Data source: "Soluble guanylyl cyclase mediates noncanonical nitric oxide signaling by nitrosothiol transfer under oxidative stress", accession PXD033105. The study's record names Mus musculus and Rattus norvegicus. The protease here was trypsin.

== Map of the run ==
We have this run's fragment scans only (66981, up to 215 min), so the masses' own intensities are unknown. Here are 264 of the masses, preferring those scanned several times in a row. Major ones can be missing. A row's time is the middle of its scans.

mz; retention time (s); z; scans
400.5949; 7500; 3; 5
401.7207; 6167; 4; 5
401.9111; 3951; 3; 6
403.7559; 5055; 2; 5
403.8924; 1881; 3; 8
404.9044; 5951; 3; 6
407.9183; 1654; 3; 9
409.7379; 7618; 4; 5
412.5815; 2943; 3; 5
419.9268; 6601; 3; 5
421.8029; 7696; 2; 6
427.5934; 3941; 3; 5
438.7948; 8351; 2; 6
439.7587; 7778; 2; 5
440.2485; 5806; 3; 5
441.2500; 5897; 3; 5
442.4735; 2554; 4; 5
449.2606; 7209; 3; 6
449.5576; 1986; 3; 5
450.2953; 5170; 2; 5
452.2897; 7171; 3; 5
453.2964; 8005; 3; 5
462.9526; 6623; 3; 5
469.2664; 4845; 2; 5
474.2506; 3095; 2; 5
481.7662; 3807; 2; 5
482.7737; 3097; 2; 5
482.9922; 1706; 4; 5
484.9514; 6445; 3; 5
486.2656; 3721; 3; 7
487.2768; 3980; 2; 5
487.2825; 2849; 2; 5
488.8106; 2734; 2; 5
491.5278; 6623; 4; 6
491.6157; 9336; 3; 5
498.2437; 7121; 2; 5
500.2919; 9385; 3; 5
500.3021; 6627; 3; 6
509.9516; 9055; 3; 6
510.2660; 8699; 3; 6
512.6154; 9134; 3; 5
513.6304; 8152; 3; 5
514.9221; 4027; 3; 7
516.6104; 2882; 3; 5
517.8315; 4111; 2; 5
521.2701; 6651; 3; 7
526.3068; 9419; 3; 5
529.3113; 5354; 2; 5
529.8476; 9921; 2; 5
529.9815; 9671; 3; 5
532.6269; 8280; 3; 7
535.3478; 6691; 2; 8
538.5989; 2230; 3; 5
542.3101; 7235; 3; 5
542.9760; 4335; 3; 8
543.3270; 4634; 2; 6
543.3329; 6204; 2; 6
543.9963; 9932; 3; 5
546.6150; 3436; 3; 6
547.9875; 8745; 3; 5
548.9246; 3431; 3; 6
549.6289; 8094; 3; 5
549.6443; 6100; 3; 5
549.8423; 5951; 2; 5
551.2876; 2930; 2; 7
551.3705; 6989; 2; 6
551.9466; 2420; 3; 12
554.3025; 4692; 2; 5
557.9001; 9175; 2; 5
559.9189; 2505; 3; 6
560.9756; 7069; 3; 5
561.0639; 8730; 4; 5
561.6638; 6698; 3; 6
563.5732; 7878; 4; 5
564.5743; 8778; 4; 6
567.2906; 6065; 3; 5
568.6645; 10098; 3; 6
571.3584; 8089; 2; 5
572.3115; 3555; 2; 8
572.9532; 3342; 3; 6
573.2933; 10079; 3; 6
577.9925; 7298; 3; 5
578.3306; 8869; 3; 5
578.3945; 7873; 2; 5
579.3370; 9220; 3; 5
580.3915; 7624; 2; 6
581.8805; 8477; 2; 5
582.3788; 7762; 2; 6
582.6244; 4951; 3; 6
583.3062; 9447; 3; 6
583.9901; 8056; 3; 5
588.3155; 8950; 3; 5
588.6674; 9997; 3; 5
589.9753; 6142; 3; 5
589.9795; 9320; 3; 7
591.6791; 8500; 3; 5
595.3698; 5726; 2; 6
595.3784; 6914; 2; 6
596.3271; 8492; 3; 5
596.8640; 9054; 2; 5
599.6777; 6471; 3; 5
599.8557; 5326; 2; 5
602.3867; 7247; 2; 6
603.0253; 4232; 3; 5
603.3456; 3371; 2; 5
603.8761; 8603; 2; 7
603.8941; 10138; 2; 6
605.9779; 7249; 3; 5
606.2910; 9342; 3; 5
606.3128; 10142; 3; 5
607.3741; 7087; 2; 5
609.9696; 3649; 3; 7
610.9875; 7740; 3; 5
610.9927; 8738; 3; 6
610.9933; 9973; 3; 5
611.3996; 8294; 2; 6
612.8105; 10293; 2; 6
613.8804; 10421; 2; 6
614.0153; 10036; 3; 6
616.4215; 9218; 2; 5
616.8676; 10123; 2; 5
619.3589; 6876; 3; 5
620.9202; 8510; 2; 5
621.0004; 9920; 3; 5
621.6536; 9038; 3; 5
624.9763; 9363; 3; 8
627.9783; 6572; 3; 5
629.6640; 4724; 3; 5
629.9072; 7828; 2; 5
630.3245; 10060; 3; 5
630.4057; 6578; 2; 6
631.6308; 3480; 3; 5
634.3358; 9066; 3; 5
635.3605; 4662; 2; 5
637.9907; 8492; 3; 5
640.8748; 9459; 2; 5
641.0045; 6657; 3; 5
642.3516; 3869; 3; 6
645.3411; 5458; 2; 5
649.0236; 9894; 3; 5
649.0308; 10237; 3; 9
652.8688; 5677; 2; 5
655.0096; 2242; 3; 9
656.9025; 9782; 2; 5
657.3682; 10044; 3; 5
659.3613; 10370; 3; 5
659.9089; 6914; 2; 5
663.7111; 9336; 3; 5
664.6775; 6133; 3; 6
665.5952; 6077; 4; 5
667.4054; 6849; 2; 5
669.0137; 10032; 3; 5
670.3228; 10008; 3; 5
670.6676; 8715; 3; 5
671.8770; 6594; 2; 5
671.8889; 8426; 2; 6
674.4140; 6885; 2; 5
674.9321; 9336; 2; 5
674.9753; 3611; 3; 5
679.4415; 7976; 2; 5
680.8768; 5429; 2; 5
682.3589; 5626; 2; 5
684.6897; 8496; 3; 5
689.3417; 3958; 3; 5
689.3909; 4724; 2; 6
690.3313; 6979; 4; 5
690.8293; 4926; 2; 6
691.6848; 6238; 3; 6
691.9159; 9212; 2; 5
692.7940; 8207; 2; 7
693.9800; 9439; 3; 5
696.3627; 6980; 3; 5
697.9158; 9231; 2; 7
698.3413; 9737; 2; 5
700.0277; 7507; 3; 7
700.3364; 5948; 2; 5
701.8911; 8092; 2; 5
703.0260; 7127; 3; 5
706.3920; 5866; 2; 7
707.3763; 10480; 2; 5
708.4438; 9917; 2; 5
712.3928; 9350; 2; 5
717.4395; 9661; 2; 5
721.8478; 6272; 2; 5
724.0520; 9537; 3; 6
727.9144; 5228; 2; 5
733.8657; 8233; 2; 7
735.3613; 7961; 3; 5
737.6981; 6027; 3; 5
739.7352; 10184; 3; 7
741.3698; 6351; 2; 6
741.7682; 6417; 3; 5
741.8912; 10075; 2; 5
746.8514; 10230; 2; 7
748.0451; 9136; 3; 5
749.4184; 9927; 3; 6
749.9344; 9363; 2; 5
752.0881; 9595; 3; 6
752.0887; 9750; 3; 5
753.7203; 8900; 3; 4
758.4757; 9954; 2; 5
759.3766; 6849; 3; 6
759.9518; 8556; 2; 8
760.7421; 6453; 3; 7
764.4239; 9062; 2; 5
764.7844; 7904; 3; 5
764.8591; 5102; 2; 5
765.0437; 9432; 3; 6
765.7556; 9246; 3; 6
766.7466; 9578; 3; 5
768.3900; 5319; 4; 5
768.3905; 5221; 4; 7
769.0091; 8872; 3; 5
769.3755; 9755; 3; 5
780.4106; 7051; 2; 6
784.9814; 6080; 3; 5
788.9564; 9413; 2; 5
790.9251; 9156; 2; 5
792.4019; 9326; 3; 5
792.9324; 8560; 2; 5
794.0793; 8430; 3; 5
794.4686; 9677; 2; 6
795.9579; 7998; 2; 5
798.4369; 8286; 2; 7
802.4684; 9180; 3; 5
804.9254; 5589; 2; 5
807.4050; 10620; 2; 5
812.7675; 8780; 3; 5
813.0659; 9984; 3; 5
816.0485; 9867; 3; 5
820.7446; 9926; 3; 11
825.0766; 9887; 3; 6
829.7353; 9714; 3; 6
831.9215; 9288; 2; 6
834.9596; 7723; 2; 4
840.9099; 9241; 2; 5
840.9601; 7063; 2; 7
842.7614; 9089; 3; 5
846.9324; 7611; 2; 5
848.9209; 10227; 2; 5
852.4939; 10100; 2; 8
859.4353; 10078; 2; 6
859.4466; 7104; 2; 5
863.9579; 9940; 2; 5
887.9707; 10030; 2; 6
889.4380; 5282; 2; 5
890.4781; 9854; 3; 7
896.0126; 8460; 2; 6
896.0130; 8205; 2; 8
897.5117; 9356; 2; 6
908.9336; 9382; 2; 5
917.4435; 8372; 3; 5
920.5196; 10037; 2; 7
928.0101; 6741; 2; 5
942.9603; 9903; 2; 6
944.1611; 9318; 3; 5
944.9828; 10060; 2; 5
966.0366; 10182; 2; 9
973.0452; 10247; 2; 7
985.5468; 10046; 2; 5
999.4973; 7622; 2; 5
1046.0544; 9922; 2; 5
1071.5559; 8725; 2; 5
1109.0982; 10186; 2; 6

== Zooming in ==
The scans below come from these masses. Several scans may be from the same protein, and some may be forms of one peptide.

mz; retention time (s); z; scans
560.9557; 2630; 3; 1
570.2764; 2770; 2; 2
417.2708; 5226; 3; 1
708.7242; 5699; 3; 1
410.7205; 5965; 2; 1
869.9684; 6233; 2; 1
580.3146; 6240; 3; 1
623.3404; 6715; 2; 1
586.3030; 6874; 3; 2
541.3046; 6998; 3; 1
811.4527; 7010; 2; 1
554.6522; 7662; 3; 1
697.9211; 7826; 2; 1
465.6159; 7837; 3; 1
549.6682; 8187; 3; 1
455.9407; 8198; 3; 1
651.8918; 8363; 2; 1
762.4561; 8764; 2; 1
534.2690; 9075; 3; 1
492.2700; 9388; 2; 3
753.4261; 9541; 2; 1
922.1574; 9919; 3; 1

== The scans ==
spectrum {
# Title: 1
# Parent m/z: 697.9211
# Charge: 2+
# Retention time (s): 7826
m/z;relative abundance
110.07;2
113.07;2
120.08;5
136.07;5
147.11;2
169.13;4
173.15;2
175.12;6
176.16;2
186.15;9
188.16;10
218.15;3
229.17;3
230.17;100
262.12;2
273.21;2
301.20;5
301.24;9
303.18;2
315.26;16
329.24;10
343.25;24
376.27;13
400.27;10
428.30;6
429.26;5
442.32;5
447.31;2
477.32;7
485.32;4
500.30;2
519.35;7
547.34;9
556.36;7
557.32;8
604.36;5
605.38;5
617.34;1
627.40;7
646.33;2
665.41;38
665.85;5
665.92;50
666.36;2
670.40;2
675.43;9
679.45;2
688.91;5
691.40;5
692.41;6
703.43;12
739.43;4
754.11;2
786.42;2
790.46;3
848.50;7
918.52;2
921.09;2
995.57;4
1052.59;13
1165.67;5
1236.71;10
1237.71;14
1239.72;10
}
Likeliest peptide: [+229.1629]-LGFGVSQTK[+229.1629]
Certainty: 99%
Source protein: N-acetylneuraminate lyase (Npl, Q66H59, Rattus norvegicus)
Peaks accounted for:
  376.27 y(1)
  477.32 y(2)
  605.38 y(3)
  692.41 y(4)
  848.50 y(6)
  995.57 y(7)
  1052.59 y(8)
  343.25 b(1)
  400.27 b(2)
  547.34 b(3)
  604.36 b(4)
  703.43 b(5)
  790.46 b(6)
  918.52 b(7)
  315.26 a(1)
  519.35 a(3)
  675.43 a(5)
  688.91 precursor-H2O++
  262.12 GFG internal
  120.08 immonium F
  230.17 cleaved tag

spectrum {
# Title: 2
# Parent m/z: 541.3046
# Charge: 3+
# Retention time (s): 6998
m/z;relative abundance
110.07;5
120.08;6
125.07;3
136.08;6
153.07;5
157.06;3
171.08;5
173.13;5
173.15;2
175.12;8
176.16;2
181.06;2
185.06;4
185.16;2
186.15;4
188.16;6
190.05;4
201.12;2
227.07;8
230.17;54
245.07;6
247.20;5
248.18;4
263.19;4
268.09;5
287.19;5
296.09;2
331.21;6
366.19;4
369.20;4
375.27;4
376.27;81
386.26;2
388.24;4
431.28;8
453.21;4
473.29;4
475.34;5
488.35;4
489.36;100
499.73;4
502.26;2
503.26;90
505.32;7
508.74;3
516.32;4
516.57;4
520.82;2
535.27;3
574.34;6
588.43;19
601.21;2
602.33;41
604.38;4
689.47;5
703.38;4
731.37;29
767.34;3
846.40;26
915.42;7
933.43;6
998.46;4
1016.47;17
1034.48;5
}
Likeliest peptide: [+229.1629]-TGDVEDSTVLK[+229.1629]
Certainty: 99%
Source protein: FAS-associated factor 1 (Faf1, Q924K2, Rattus norvegicus)
Peaks accounted for:
  376.27 y(1)
  489.36 y(2)
  588.43 y(3)
  689.47 y(4)
  331.21 b(1)
  388.24 b(2)
  503.26 b(3)
  602.33 b(4)
  731.37 b(5)
  846.40 b(6)
  933.43 b(7)
  1034.48 b(8)
  915.42 b(7)-H2O
  1016.47 b(8)-H2O
  574.34 a(4)
  703.38 a(5)
  173.13 TV-CO internal
  201.12 TV internal
  227.07 ED-H2O internal
  245.07 ED internal
  230.17 cleaved tag

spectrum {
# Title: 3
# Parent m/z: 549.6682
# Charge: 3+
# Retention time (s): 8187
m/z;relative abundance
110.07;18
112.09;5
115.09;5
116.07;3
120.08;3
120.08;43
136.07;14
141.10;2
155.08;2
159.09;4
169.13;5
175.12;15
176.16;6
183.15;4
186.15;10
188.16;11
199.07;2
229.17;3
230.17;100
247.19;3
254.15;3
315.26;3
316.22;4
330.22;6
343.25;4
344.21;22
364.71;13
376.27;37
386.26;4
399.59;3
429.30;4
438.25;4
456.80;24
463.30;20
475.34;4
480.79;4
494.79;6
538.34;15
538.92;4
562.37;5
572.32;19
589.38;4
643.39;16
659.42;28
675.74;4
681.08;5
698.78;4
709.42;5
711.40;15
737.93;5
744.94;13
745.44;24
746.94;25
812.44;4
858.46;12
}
Likeliest peptide: [+229.1629]-NIDRFIPVSK[+229.1629]
Certainty: 99%
Source protein: Protein YIF1B (Yif1b, Q6PEC3, Rattus norvegicus)
Peaks accounted for:
  376.27 y(1)
  463.30 y(2)
  562.37 y(3)
  659.42 y(4)
  330.22 y(4)++
  538.34 y(7)++
  344.21 b(1)
  572.32 b(3)
  364.71 b(4)++
  438.25 b(5)++
  494.79 b(6)++
  643.39 y(9)-H2O++
  711.40 b(4)-NH3
  858.46 b(5)-NH3
  316.22 a(1)
  429.30 a(2)
  112.09 immonium R-NH3
  120.08 immonium F
  230.17 cleaved tag

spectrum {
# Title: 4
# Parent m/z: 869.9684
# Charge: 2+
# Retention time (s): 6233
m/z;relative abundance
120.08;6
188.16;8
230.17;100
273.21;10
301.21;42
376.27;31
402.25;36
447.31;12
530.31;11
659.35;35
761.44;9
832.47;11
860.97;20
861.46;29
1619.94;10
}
Likeliest peptide: [+229.1629]-ATQEFTANAEAK[+229.1629]
Certainty: 99%
Source protein: N-acetylneuraminate lyase (Npl, Q66H59, Rattus norvegicus)
Peaks accounted for:
  376.27 y(1)
  447.31 y(2)
  761.44 y(5)
  832.47 y(6)
  301.21 b(1)
  402.25 b(2)
  530.31 b(3)
  659.35 b(4)
  273.21 a(1)
  860.97 precursor-H2O++
  861.46 precursor-NH3++
  120.08 immonium F
  230.17 cleaved tag

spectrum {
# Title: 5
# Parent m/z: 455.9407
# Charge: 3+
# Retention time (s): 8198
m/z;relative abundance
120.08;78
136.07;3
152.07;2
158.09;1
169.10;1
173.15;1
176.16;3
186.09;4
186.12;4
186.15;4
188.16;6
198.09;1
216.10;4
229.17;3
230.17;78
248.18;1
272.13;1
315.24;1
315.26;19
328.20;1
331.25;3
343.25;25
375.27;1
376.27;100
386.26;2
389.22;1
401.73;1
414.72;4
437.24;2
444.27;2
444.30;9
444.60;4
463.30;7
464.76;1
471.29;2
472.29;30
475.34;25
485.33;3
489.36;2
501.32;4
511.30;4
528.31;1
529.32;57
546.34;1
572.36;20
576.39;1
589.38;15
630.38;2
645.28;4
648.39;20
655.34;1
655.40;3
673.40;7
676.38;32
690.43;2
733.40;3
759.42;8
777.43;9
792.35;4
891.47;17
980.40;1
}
Likeliest peptide: [+229.1629]-IEGFTNVK[+229.1629]
Certainty: 99%
Source protein: PDZ domain-containing protein GIPC1 (Gipc1, Q9Z254, Rattus norvegicus)
Peaks accounted for:
  376.27 y(1)
  475.34 y(2)
  589.38 y(3)
  690.43 y(4)
  343.25 b(1)
  472.29 b(2)
  529.32 b(3)
  676.38 b(4)
  777.43 b(5)
  891.47 b(6)
  572.36 y(3)-NH3
  673.40 y(4)-NH3
  511.30 b(3)-H2O
  759.42 b(5)-H2O
  315.26 a(1)
  444.30 a(2)
  501.32 a(3)
  648.39 a(4)
  198.09 TN-H2O internal
  216.10 TN internal
  120.08 immonium F
  230.17 cleaved tag

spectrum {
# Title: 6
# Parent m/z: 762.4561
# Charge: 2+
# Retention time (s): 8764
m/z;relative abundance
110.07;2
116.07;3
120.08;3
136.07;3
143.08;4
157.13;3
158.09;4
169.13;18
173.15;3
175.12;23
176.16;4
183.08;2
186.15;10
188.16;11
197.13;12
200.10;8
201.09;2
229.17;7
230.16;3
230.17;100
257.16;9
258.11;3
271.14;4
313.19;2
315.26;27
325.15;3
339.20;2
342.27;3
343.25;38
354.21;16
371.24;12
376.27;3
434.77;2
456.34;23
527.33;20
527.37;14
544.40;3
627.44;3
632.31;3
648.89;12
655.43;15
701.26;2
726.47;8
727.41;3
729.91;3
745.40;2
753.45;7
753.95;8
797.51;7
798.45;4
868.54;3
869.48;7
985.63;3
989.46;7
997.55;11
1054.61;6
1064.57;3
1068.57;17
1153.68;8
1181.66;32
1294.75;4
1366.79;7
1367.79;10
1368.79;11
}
Likeliest peptide: [+229.1629]-ILAQAAAEGVPVR
Certainty: 99%
Source protein: Protein YIF1B (Yif1b, Q6PEC3, Rattus norvegicus)
Peaks accounted for:
  175.12 y(1)
  371.24 y(3)
  527.33 y(5)
  727.41 y(7)
  798.45 y(8)
  869.48 y(9)
  997.55 y(10)
  1068.57 y(11)
  1181.66 y(12)
  343.25 b(1)
  456.34 b(2)
  527.37 b(3)
  655.43 b(4)
  726.47 b(5)
  797.51 b(6)
  868.54 b(7)
  1054.61 b(9)
  1153.68 b(10)
  158.09 y(1)-NH3
  257.16 y(2)-NH3
  354.21 y(3)-NH3
  315.26 a(1)
  627.44 a(4)
  753.45 precursor-H2O++
  753.95 precursor-NH3++
  143.08 AA internal
  169.13 VP-CO internal
  183.08 AE-H2O internal
  197.13 VP internal
  200.10 AQ internal
  201.09 AE internal
  258.11 AEG internal
  271.14 AQA internal
  313.19 LAQ internal
  230.17 cleaved tag

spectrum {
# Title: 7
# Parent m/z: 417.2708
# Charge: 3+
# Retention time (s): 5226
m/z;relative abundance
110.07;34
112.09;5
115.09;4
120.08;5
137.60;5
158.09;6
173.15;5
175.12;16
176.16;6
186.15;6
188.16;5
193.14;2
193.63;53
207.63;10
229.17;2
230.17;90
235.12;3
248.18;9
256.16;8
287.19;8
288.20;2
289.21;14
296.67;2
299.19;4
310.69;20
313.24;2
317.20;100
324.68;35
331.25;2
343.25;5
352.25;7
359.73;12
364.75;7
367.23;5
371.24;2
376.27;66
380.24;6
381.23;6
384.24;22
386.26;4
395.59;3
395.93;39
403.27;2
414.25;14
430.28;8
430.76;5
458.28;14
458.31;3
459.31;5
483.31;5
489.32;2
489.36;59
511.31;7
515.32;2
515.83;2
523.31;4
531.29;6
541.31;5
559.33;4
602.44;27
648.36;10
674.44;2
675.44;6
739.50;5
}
Likeliest peptide: [+229.1629]-SPPHLIK[+229.1629]
Certainty: 85%
Also possible: [+229.1629]-SPPHLLK[+229.1629] [15%]
Source protein: Polypeptide N-acetylgalactosaminyltransferase 5 (Galnt5, Q8C102, Mus musculus) (or a close relative)
Peaks accounted for (best match):
  376.27 y(1)
  489.36 y(2)
  602.44 y(3)
  739.50 y(4)
  317.20 b(1)
  414.25 b(2)
  511.31 b(3)
  648.36 b(4)
  324.68 b(4)++
  381.23 b(5)++
  289.21 a(1)
  386.26 a(2)
  483.31 a(3)
  235.12 PH internal
  110.07 immonium H
  230.17 cleaved tag

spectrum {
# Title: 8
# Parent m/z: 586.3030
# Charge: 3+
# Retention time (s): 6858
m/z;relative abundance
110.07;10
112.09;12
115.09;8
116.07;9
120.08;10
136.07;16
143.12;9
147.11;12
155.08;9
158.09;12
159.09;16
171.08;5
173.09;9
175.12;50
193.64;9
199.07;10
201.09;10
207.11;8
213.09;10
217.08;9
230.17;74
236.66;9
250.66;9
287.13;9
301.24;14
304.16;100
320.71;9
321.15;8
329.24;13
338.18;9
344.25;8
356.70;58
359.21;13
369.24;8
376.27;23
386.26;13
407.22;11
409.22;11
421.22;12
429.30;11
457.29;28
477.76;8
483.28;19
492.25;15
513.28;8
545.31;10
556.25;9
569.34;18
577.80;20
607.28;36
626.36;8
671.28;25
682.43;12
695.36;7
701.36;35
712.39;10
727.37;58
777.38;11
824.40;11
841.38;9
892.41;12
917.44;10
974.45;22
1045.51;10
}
Likeliest peptide: [+229.1629]-RNPDELAEALDER
Certainty: 99%
Source protein: PDZ domain-containing protein GIPC1 (Gipc1, Q9Z254, Rattus norvegicus)
Peaks accounted for:
  175.12 y(1)
  304.16 y(2)
  1045.51 y(9)
  193.64 b(1)++
  250.66 b(2)++
  712.39 b(4)
  356.70 b(4)++
  421.22 b(5)++
  477.76 b(6)++
  513.28 b(7)++
  577.80 b(8)++
  727.37 b(11)++
  158.09 y(1)-NH3
  287.13 y(2)-NH3
  483.28 b(2)-NH3
  695.36 b(4)-NH3
  824.40 b(5)-NH3
  112.09 immonium R-NH3
  230.17 cleaved tag
Another precursor seems to contribute: [+229.1629]-VGAEDTDGIDM[+15.9949]AYR, 3+, precursor 586.61. Ions: y(2) 338.18, b(2) 386.26, y(3) 409.22, b(3) 457.29, y(4) 556.25, y(5) 671.28, b(5) 701.36, y(7) 841.38, b(7) 917.44, b(8) 974.45

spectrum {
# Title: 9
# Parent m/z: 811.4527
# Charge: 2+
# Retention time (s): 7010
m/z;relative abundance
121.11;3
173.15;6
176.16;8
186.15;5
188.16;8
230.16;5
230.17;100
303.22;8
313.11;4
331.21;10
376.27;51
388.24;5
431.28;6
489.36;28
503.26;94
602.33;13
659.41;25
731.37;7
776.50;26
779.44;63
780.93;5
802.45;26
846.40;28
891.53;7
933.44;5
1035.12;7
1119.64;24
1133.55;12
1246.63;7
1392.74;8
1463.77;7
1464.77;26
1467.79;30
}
Same neutral mass as scan 2, in a different charge state and at about the same time. The peaks in common include scan 2's b(2), b(3), b(4), b(5), b(6), b(7), y(1) and y(2).
Likeliest peptide: [+229.1629]-TGDVEDSTVLK[+229.1629]
Certainty: 99%
Source protein: FAS-associated factor 1 (Faf1, Q924K2, Rattus norvegicus)
Peaks accounted for:
  376.27 y(1)
  489.36 y(2)
  776.50 y(5)
  891.53 y(6)
  1119.64 y(8)
  331.21 b(1)
  388.24 b(2)
  503.26 b(3)
  602.33 b(4)
  731.37 b(5)
  846.40 b(6)
  933.44 b(7)
  1133.55 b(9)
  1246.63 b(10)
  303.22 a(1)
  802.45 precursor-H2O++
  230.17 cleaved tag

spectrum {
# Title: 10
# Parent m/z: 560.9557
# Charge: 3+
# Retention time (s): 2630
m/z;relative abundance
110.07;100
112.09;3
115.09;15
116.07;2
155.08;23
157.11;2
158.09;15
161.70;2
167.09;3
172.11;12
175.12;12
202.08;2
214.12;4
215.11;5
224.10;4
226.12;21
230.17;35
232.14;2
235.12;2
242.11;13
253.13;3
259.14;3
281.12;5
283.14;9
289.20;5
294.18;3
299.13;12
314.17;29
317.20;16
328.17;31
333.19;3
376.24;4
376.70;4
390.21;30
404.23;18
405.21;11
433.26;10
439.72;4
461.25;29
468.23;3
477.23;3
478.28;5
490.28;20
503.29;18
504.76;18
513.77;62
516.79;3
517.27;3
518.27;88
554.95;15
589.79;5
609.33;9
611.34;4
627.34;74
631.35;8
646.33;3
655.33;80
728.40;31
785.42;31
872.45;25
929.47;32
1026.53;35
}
Likeliest peptide: [+229.1629]-SSGGHPGSGPQLGTGR
Certainty: 99%
Source protein: PDZ domain-containing protein GIPC1 (Gipc1, Q9Z254, Rattus norvegicus)
Peaks accounted for:
  175.12 y(1)
  232.14 y(2)
  333.19 y(3)
  390.21 y(4)
  503.29 y(5)
  631.35 y(6)
  728.40 y(7)
  785.42 y(8)
  872.45 y(9)
  929.47 y(10)
  1026.53 y(11)
  513.77 y(11)++
  317.20 b(1)
  404.23 b(2)
  461.25 b(3)
  518.27 b(4)
  655.33 b(5)
  328.17 b(5)++
  376.70 b(6)++
  405.21 b(7)++
  477.23 b(9)++
  589.79 b(11)++
  646.33 b(12)++
  157.11 y(1)-H2O
  158.09 y(1)-NH3
  215.11 y(2)-NH3
  504.76 y(11)-H2O++
  439.72 b(8)-H2O++
  468.23 b(9)-H2O++
  289.20 a(1)
  376.24 a(2)
  433.26 a(3)
  490.28 a(4)
  627.34 a(5)
  554.95 precursor-H2O+++
  155.08 PG internal
  202.08 SGG internal
  224.10 PGS-H2O internal
  226.12 PQ internal
  235.12 HP internal
  242.11 PGS internal
  283.14 GPQ internal
  299.13 PGSG internal
  110.07 immonium H
  112.09 immonium R-NH3
  230.17 cleaved tag

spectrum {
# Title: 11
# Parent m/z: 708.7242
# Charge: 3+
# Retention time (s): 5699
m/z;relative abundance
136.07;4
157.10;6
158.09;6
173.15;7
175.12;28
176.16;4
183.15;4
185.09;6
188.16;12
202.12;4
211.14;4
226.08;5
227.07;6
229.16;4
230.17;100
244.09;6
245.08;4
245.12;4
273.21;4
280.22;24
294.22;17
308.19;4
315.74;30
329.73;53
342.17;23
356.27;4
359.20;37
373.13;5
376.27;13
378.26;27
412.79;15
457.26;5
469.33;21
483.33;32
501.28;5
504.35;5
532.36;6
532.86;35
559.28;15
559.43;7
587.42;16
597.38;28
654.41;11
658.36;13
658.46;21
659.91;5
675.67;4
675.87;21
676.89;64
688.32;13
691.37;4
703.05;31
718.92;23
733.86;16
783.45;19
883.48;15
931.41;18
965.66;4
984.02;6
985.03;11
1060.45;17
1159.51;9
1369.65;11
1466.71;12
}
Likeliest peptide: [+229.1629]-K[+229.1629]APPLVENEEAEPSR
Certainty: 99%
Source protein: PDZ domain-containing protein GIPC1 (Gipc1, Q9Z254, Rattus norvegicus)
Peaks accounted for:
  175.12 y(1)
  359.20 y(3)
  559.28 y(5)
  688.32 y(6)
  931.41 y(8)
  1060.45 y(9)
  1369.65 y(12)
  1466.71 y(13)
  733.86 y(13)++
  587.42 b(1)
  294.22 b(1)++
  658.46 b(2)
  329.73 b(2)++
  378.26 b(3)++
  965.66 b(5)
  483.33 b(5)++
  532.86 b(6)++
  597.38 b(7)++
  654.41 b(8)++
  718.92 b(9)++
  783.45 b(10)++
  883.48 b(12)++
  158.09 y(1)-NH3
  245.12 y(2)-NH3
  342.17 y(3)-NH3
  559.43 a(1)
  703.05 precursor-NH3+++
  157.10 PS-CO internal
  183.15 PL-CO internal
  185.09 PS internal
  211.14 PL internal
  226.08 EN-H2O internal
  244.09 EN internal
  308.19 PPL internal
  373.13 ENE internal
  230.17 cleaved tag

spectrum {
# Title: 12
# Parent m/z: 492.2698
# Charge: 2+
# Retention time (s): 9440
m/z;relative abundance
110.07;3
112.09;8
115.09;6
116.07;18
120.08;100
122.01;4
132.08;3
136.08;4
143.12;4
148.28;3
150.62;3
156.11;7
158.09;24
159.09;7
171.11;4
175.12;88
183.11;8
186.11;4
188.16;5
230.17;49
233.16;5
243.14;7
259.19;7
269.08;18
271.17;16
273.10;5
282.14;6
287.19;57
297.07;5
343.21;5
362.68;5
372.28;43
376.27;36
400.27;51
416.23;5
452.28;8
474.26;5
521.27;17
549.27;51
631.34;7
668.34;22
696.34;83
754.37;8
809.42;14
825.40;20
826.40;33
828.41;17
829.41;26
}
Likeliest peptide: unassigned

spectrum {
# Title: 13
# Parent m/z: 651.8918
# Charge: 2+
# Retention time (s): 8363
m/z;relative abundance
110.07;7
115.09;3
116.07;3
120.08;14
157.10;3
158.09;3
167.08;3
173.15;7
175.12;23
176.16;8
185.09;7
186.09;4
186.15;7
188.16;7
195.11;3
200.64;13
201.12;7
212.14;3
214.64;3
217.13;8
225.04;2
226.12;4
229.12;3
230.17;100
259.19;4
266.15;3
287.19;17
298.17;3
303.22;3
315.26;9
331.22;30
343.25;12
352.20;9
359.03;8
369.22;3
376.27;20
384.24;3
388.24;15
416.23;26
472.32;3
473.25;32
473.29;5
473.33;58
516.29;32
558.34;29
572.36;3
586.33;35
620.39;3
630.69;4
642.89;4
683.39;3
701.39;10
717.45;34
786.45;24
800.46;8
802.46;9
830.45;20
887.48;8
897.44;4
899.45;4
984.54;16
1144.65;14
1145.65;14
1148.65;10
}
Likeliest peptide: [+229.1629]-GEGLPFPK[+229.1629]
Certainty: 99%
Source protein: DnaJ homolog subfamily B member 5 (Dnajb5, O89114, Mus musculus)
Peaks accounted for:
  376.27 y(1)
  473.33 y(2)
  620.39 y(3)
  717.45 y(4)
  287.19 b(1)
  416.23 b(2)
  473.25 b(3)
  586.33 b(4)
  683.39 b(5)
  830.45 b(6)
  259.19 a(1)
  388.24 a(2)
  558.34 a(4)
  802.46 a(6)
  642.89 precursor-H2O++
  120.08 immonium F
  230.17 cleaved tag

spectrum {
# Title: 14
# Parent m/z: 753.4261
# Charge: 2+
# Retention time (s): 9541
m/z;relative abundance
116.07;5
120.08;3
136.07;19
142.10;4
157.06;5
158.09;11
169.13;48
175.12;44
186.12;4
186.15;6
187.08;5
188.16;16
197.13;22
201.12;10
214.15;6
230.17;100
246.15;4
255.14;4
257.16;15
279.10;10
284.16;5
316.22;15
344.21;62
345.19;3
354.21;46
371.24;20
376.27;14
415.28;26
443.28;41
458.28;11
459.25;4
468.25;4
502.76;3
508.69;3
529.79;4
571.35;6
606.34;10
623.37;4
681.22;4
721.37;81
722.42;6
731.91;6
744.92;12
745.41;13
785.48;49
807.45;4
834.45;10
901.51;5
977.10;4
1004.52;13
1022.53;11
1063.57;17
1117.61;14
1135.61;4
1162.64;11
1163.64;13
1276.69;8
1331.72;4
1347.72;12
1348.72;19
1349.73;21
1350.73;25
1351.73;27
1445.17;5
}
Likeliest peptide: [+229.1629]-NVYDLTSIPVR
Certainty: 99%
Source protein: FAS-associated factor 1 (Faf1, Q924K2, Rattus norvegicus)
Peaks accounted for:
  175.12 y(1)
  371.24 y(3)
  571.35 y(5)
  785.48 y(7)
  1063.57 y(9)
  1162.64 y(10)
  344.21 b(1)
  443.28 b(2)
  606.34 b(3)
  721.37 b(4)
  834.45 b(5)
  1022.53 b(7)
  1135.61 b(8)
  1331.72 b(10)
  158.09 y(1)-NH3
  257.16 y(2)-NH3
  354.21 y(3)-NH3
  1004.52 b(7)-H2O
  1117.61 b(8)-H2O
  316.22 a(1)
  415.28 a(2)
  744.92 precursor-NH3++
  169.13 PV-CO internal
  197.13 PV internal
  201.12 SI internal
  279.10 YD internal
  136.07 immonium Y
  230.17 cleaved tag
  1163.64 y(10) iso1

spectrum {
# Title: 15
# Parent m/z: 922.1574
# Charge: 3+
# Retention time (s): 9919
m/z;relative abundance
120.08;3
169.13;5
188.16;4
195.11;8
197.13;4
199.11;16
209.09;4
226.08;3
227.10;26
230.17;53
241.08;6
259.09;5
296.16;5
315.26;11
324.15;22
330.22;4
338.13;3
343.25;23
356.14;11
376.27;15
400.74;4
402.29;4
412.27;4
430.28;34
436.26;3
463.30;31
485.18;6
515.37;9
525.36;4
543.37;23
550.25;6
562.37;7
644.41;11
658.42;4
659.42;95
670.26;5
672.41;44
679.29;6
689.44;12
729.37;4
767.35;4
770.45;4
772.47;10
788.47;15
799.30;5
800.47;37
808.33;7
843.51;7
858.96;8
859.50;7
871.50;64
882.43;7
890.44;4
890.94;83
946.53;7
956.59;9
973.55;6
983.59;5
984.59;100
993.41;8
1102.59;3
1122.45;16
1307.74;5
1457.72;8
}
Likeliest peptide: [+229.1629]-LSLEQALPPEPEEENAEPVSK[+229.1629]
Certainty: 99%
Source protein: FAS-associated factor 1 (Faf1, Q924K2, Rattus norvegicus)
Peaks accounted for:
  376.27 y(1)
  463.30 y(2)
  562.37 y(3)
  659.42 y(4)
  330.22 y(4)++
  788.47 y(5)
  859.50 y(6)
  973.55 y(7)
  1102.59 y(8)
  1457.72 y(11)
  729.37 y(11)++
  890.94 y(14)++
  343.25 b(1)
  430.28 b(2)
  543.37 b(3)
  672.41 b(4)
  800.47 b(5)
  871.50 b(6)
  984.59 b(7)
  1307.74 b(10)
  770.45 y(5)-H2O
  882.43 y(14)-NH3++
  412.27 b(2)-H2O
  525.36 b(3)-H2O
  315.26 a(1)
  402.29 a(2)
  515.37 a(3)
  644.41 a(4)
  772.47 a(5)
  843.51 a(6)
  956.59 a(7)
  169.13 PV-CO internal
  195.11 PP internal
  197.13 PV internal
  199.11 PE-CO internal
  209.09 PE-H2O internal
  227.10 PE internal
  241.08 EE-H2O internal
  259.09 EE internal
  324.15 PPE internal
  338.13 EPE-H2O internal
  356.14 EPE internal
  485.18 EPEE internal
  550.25 PPEPE internal
  670.26 PEEENA internal
  679.29 PPEPEE internal
  230.17 cleaved tag

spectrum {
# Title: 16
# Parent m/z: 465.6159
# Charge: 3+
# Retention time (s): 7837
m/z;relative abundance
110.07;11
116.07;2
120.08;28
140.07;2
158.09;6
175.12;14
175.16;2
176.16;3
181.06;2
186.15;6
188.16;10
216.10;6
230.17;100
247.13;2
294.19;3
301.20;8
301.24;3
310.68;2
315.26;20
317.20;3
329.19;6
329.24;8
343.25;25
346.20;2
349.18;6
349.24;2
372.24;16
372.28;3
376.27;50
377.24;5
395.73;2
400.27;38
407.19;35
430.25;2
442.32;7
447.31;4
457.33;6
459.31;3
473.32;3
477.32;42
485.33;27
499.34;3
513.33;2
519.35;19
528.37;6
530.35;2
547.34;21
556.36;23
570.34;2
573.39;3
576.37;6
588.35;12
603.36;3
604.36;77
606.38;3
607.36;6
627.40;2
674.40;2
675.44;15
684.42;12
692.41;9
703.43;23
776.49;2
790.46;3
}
Same neutral mass as scan 1, at another charge and at about the same time. Shared peaks include scan 1's b(2), b(3), b(4), b(5), b(6), y(1), y(2) and y(4).
Likeliest peptide: [+229.1629]-LGFGVSQTK[+229.1629]
Certainty: 99%
Source protein: N-acetylneuraminate lyase (Npl, Q66H59, Rattus norvegicus)
Peaks accounted for:
  376.27 y(1)
  477.32 y(2)
  692.41 y(4)
  343.25 b(1)
  400.27 b(2)
  547.34 b(3)
  604.36 b(4)
  703.43 b(5)
  790.46 b(6)
  459.31 y(2)-H2O
  588.35 y(3)-NH3
  294.19 y(3)-H2O++
  674.40 y(4)-H2O
  315.26 a(1)
  372.28 a(2)
  519.35 a(3)
  576.37 a(4)
  675.44 a(5)
  216.10 SQ internal
  120.08 immonium F
  230.17 cleaved tag

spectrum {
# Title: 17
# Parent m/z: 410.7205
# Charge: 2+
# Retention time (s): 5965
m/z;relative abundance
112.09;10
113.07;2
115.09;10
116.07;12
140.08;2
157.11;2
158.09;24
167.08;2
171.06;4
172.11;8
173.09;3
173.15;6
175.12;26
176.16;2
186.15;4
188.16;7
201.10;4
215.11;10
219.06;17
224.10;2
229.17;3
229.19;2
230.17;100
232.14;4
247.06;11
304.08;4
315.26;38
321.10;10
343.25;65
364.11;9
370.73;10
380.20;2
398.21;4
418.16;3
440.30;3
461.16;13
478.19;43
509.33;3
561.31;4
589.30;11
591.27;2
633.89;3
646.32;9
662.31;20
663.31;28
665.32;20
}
Likeliest peptide: no peptide assigned

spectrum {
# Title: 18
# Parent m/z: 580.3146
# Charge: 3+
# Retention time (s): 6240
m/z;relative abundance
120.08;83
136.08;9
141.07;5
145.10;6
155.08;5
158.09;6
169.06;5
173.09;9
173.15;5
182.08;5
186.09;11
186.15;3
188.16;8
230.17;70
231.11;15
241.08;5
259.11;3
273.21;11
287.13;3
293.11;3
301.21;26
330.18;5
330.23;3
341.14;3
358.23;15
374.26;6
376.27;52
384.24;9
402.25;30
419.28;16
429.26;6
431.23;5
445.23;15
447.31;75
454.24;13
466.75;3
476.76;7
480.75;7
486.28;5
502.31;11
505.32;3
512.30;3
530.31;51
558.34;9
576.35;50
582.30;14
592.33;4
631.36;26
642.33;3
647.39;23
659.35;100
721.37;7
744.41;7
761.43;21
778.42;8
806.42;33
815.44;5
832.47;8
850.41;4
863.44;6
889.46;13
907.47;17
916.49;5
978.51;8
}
The same neutral mass as scan 4, at another charge and at about the same time. The peaks in common include that scan's b(1), b(2), b(3), b(4), y(1), y(2), y(5) and y(6).
Likeliest peptide: [+229.1629]-ATQEFTANAEAK[+229.1629]
Certainty: 99%
Source protein: N-acetylneuraminate lyase (Npl, Q66H59, Rattus norvegicus)
Peaks accounted for:
  376.27 y(1)
  447.31 y(2)
  576.35 y(3)
  647.39 y(4)
  761.43 y(5)
  832.47 y(6)
  301.21 b(1)
  402.25 b(2)
  530.31 b(3)
  659.35 b(4)
  806.42 b(5)
  907.47 b(6)
  978.51 b(7)
  558.34 y(3)-H2O
  744.41 y(5)-NH3
  815.44 y(6)-NH3
  916.49 y(7)-NH3
  384.24 b(2)-H2O
  512.30 b(3)-H2O
  642.33 b(4)-NH3
  889.46 b(6)-H2O
  273.21 a(1)
  374.26 a(2)
  502.31 a(3)
  631.36 a(4)
  778.42 a(5)
  145.10 TA-CO internal
  155.08 TA-H2O internal
  158.09 AN-CO internal
  173.09 TA internal
  186.09 AN internal
  287.13 TAN internal
  120.08 immonium F
  230.17 cleaved tag

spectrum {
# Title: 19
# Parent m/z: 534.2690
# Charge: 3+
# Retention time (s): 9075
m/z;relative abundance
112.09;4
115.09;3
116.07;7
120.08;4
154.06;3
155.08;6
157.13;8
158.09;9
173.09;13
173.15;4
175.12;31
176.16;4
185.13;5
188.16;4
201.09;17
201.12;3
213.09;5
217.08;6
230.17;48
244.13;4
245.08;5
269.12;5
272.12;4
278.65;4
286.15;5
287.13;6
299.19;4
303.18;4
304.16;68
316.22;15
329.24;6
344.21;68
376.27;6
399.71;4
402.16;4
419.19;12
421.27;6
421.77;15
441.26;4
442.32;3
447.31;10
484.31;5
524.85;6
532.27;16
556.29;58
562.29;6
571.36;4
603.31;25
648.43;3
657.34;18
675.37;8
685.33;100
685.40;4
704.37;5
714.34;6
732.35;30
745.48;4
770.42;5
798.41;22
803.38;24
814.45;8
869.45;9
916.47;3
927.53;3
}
Against scan 8, this peptide measures about 156.10 Da lighter. Recurring here: scan 8's y(1) and y(2). Shifted by that mass: that scan's b(4) to 556.29 (b(3) here).
Likeliest peptide: [+229.1629]-NPDELAEALDER
Certainty: 99%
Source protein: PDZ domain-containing protein GIPC1 (Gipc1, Q9Z254, Rattus norvegicus)
Peaks accounted for:
  175.12 y(1)
  304.16 y(2)
  419.19 y(3)
  532.27 y(4)
  603.31 y(5)
  732.35 y(6)
  803.38 y(7)
  916.47 y(8)
  344.21 b(1)
  441.26 b(2)
  556.29 b(3)
  685.33 b(4)
  798.41 b(5)
  869.45 b(6)
  158.09 y(1)-NH3
  286.15 y(2)-H2O
  287.13 y(2)-NH3
  402.16 y(3)-NH3
  714.34 y(6)-H2O
  316.22 a(1)
  657.34 a(4)
  770.42 a(5)
  157.13 LA-CO internal
  173.09 AE-CO internal
  185.13 LA internal
  201.09 AE internal
  213.09 PD internal
  217.08 DE-CO internal
  245.08 DE internal
  272.12 AEA internal
  112.09 immonium R-NH3
  230.17 cleaved tag

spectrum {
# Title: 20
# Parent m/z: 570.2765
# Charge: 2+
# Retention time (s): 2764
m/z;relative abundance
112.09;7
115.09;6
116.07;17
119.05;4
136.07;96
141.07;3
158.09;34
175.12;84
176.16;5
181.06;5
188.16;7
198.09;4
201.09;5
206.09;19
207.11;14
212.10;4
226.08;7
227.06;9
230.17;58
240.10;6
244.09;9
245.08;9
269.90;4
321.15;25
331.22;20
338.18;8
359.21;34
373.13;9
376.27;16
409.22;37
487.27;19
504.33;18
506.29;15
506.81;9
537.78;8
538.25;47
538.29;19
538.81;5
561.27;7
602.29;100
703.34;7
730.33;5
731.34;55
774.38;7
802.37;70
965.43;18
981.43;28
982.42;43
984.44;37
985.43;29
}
Likeliest peptide: [+229.1629]-EQDEAYR
Certainty: 85%
Also possible: something unlisted [15%]
Source protein: FAS-associated factor 1 (Faf1, Q924K2, Rattus norvegicus)
Peaks accounted for:
  175.12 y(1)
  338.18 y(2)
  409.22 y(3)
  538.25 y(4)
  359.21 b(1)
  487.27 b(2)
  602.29 b(3)
  731.34 b(4)
  802.37 b(5)
  965.43 b(6)
  158.09 y(1)-NH3
  321.15 y(2)-NH3
  331.22 a(1)
  703.34 a(4)
  774.38 a(5)
  561.27 precursor-H2O++
  201.09 EA internal
  227.06 DE-H2O internal
  244.09 QD internal
  245.08 DE internal
  373.13 QDE internal
  112.09 immonium R-NH3
  136.07 immonium Y
  230.17 cleaved tag

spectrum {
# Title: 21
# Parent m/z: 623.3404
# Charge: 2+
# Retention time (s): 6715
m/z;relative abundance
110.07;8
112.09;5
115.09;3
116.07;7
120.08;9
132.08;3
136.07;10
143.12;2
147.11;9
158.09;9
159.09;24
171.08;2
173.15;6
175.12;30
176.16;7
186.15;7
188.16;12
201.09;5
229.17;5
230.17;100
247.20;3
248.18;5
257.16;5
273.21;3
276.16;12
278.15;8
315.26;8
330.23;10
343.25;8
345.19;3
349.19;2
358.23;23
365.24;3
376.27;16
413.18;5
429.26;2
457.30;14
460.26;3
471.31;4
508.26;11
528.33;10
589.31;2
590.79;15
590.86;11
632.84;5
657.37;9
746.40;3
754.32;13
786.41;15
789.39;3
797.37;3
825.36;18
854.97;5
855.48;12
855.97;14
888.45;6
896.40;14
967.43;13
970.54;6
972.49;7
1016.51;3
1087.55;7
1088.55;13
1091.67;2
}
Likeliest peptide: [+229.1629]-QVAEEWVR
Certainty: 99%
Source protein: N-acetylneuraminate lyase (Npl, Q66H59, Rattus norvegicus)
Peaks accounted for:
  175.12 y(1)
  460.26 y(3)
  589.31 y(4)
  789.39 y(6)
  888.45 y(7)
  358.23 b(1)
  457.30 b(2)
  528.33 b(3)
  657.37 b(4)
  786.41 b(5)
  972.49 b(6)
  158.09 y(1)-NH3
  257.16 y(2)-NH3
  330.23 a(1)
  112.09 immonium R-NH3
  159.09 immonium W
  230.17 cleaved tag

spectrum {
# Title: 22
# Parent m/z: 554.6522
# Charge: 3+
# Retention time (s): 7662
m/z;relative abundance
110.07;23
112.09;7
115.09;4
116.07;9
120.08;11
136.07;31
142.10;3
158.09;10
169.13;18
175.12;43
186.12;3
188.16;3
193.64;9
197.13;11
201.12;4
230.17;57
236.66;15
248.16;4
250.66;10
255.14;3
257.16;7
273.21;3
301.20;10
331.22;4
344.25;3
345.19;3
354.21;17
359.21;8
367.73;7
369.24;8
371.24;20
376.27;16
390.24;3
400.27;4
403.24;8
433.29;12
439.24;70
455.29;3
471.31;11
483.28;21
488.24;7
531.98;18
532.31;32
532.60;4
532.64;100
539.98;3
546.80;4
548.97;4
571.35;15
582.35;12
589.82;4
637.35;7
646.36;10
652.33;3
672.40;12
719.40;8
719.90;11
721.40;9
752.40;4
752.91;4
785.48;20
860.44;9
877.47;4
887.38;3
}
Compared with scan 14, this peptide measures about 156.10 Da heavier. Shared peaks include that scan's y(1), y(3), y(5) and y(7). Moved by the same mass: that scan's b(4) to 877.47 (b(5) here).
Likeliest peptide: [+229.1629]-RNVYDLTSIPVR
Certainty: 99%
Source protein: FAS-associated factor 1 (Faf1, Q924K2, Rattus norvegicus)
Peaks accounted for:
  175.12 y(1)
  371.24 y(3)
  186.12 y(3)++
  571.35 y(5)
  672.40 y(6)
  785.48 y(7)
  193.64 b(1)++
  250.66 b(2)++
  877.47 b(5)
  439.24 b(5)++
  589.82 b(8)++
  646.36 b(9)++
  158.09 y(1)-NH3
  257.16 y(2)-NH3
  354.21 y(3)-NH3
  483.28 b(2)-NH3
  582.35 b(3)-NH3
  860.44 b(5)-NH3
  637.35 b(9)-H2O++
  548.97 precursor-NH3+++
  169.13 PV-CO internal
  197.13 PV internal
  201.12 SI internal
  112.09 immonium R-NH3
  136.07 immonium Y
  230.17 cleaved tag

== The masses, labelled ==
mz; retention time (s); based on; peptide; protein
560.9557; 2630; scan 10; [+229.1629]-SSGGHPGSGPQLGTGR; Gipc1
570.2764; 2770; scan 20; [+229.1629]-EQDEAYR; Faf1
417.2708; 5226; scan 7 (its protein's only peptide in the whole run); [+229.1629]-SPPHLIK[+229.1629]; Galnt5 (or a close relative) (rests on one peptide)
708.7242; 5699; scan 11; [+229.1629]-K[+229.1629]APPLVENEEAEPSR; Gipc1
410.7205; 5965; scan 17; not assigned; -
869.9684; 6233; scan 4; [+229.1629]-ATQEFTANAEAK[+229.1629]; Npl
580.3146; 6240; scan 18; [+229.1629]-ATQEFTANAEAK[+229.1629]; Npl
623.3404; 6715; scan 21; [+229.1629]-QVAEEWVR; Npl
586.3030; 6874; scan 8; [+229.1629]-RNPDELAEALDER; Gipc1
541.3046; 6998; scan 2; [+229.1629]-TGDVEDSTVLK[+229.1629]; Faf1
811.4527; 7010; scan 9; [+229.1629]-TGDVEDSTVLK[+229.1629]; Faf1
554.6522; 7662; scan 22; [+229.1629]-RNVYDLTSIPVR; Faf1
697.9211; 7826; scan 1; [+229.1629]-LGFGVSQTK[+229.1629]; Npl
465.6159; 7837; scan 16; [+229.1629]-LGFGVSQTK[+229.1629]; Npl
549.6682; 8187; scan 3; [+229.1629]-NIDRFIPVSK[+229.1629]; Yif1b
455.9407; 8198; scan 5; [+229.1629]-IEGFTNVK[+229.1629]; Gipc1
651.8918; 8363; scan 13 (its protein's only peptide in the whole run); [+229.1629]-GEGLPFPK[+229.1629]; Dnajb5 (rests on one peptide)
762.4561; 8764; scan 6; [+229.1629]-ILAQAAAEGVPVR; Yif1b
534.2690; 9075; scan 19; [+229.1629]-NPDELAEALDER; Gipc1
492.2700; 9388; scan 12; not assigned; -
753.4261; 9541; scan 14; [+229.1629]-NVYDLTSIPVR; Faf1
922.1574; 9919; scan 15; [+229.1629]-LSLEQALPPEPEEENAEPVSK[+229.1629]; Faf1

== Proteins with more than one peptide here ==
- Scans 1, 4, 16, 18 and 21: 3 peptides of N-acetylneuraminate lyase (Npl, Q66H59, Rattus norvegicus). These scans cover residues 65-72, 259-267 and 288-299 of its 320 residues.
- Scans 2, 9, 14, 15, 20 and 22: 5 peptides of FAS-associated factor 1 (Faf1, Q924K2, Rattus norvegicus). These scans cover residues 146-156, 221-232, 509-515 and 554-574 of its 649 residues.
- Scans 3 and 6: 2 peptides of Protein YIF1B (Yif1b, Q6PEC3, Rattus norvegicus). These scans cover residues 96-105 and 216-228 of its 259 residues.
- Scans 5, 8, 10, 11 and 19: 5 peptides of PDZ domain-containing protein GIPC1 (Gipc1, Q9Z254, Rattus norvegicus). These scans cover residues 10-24, 73-80, 225-240 and 295-307 of its 333 residues.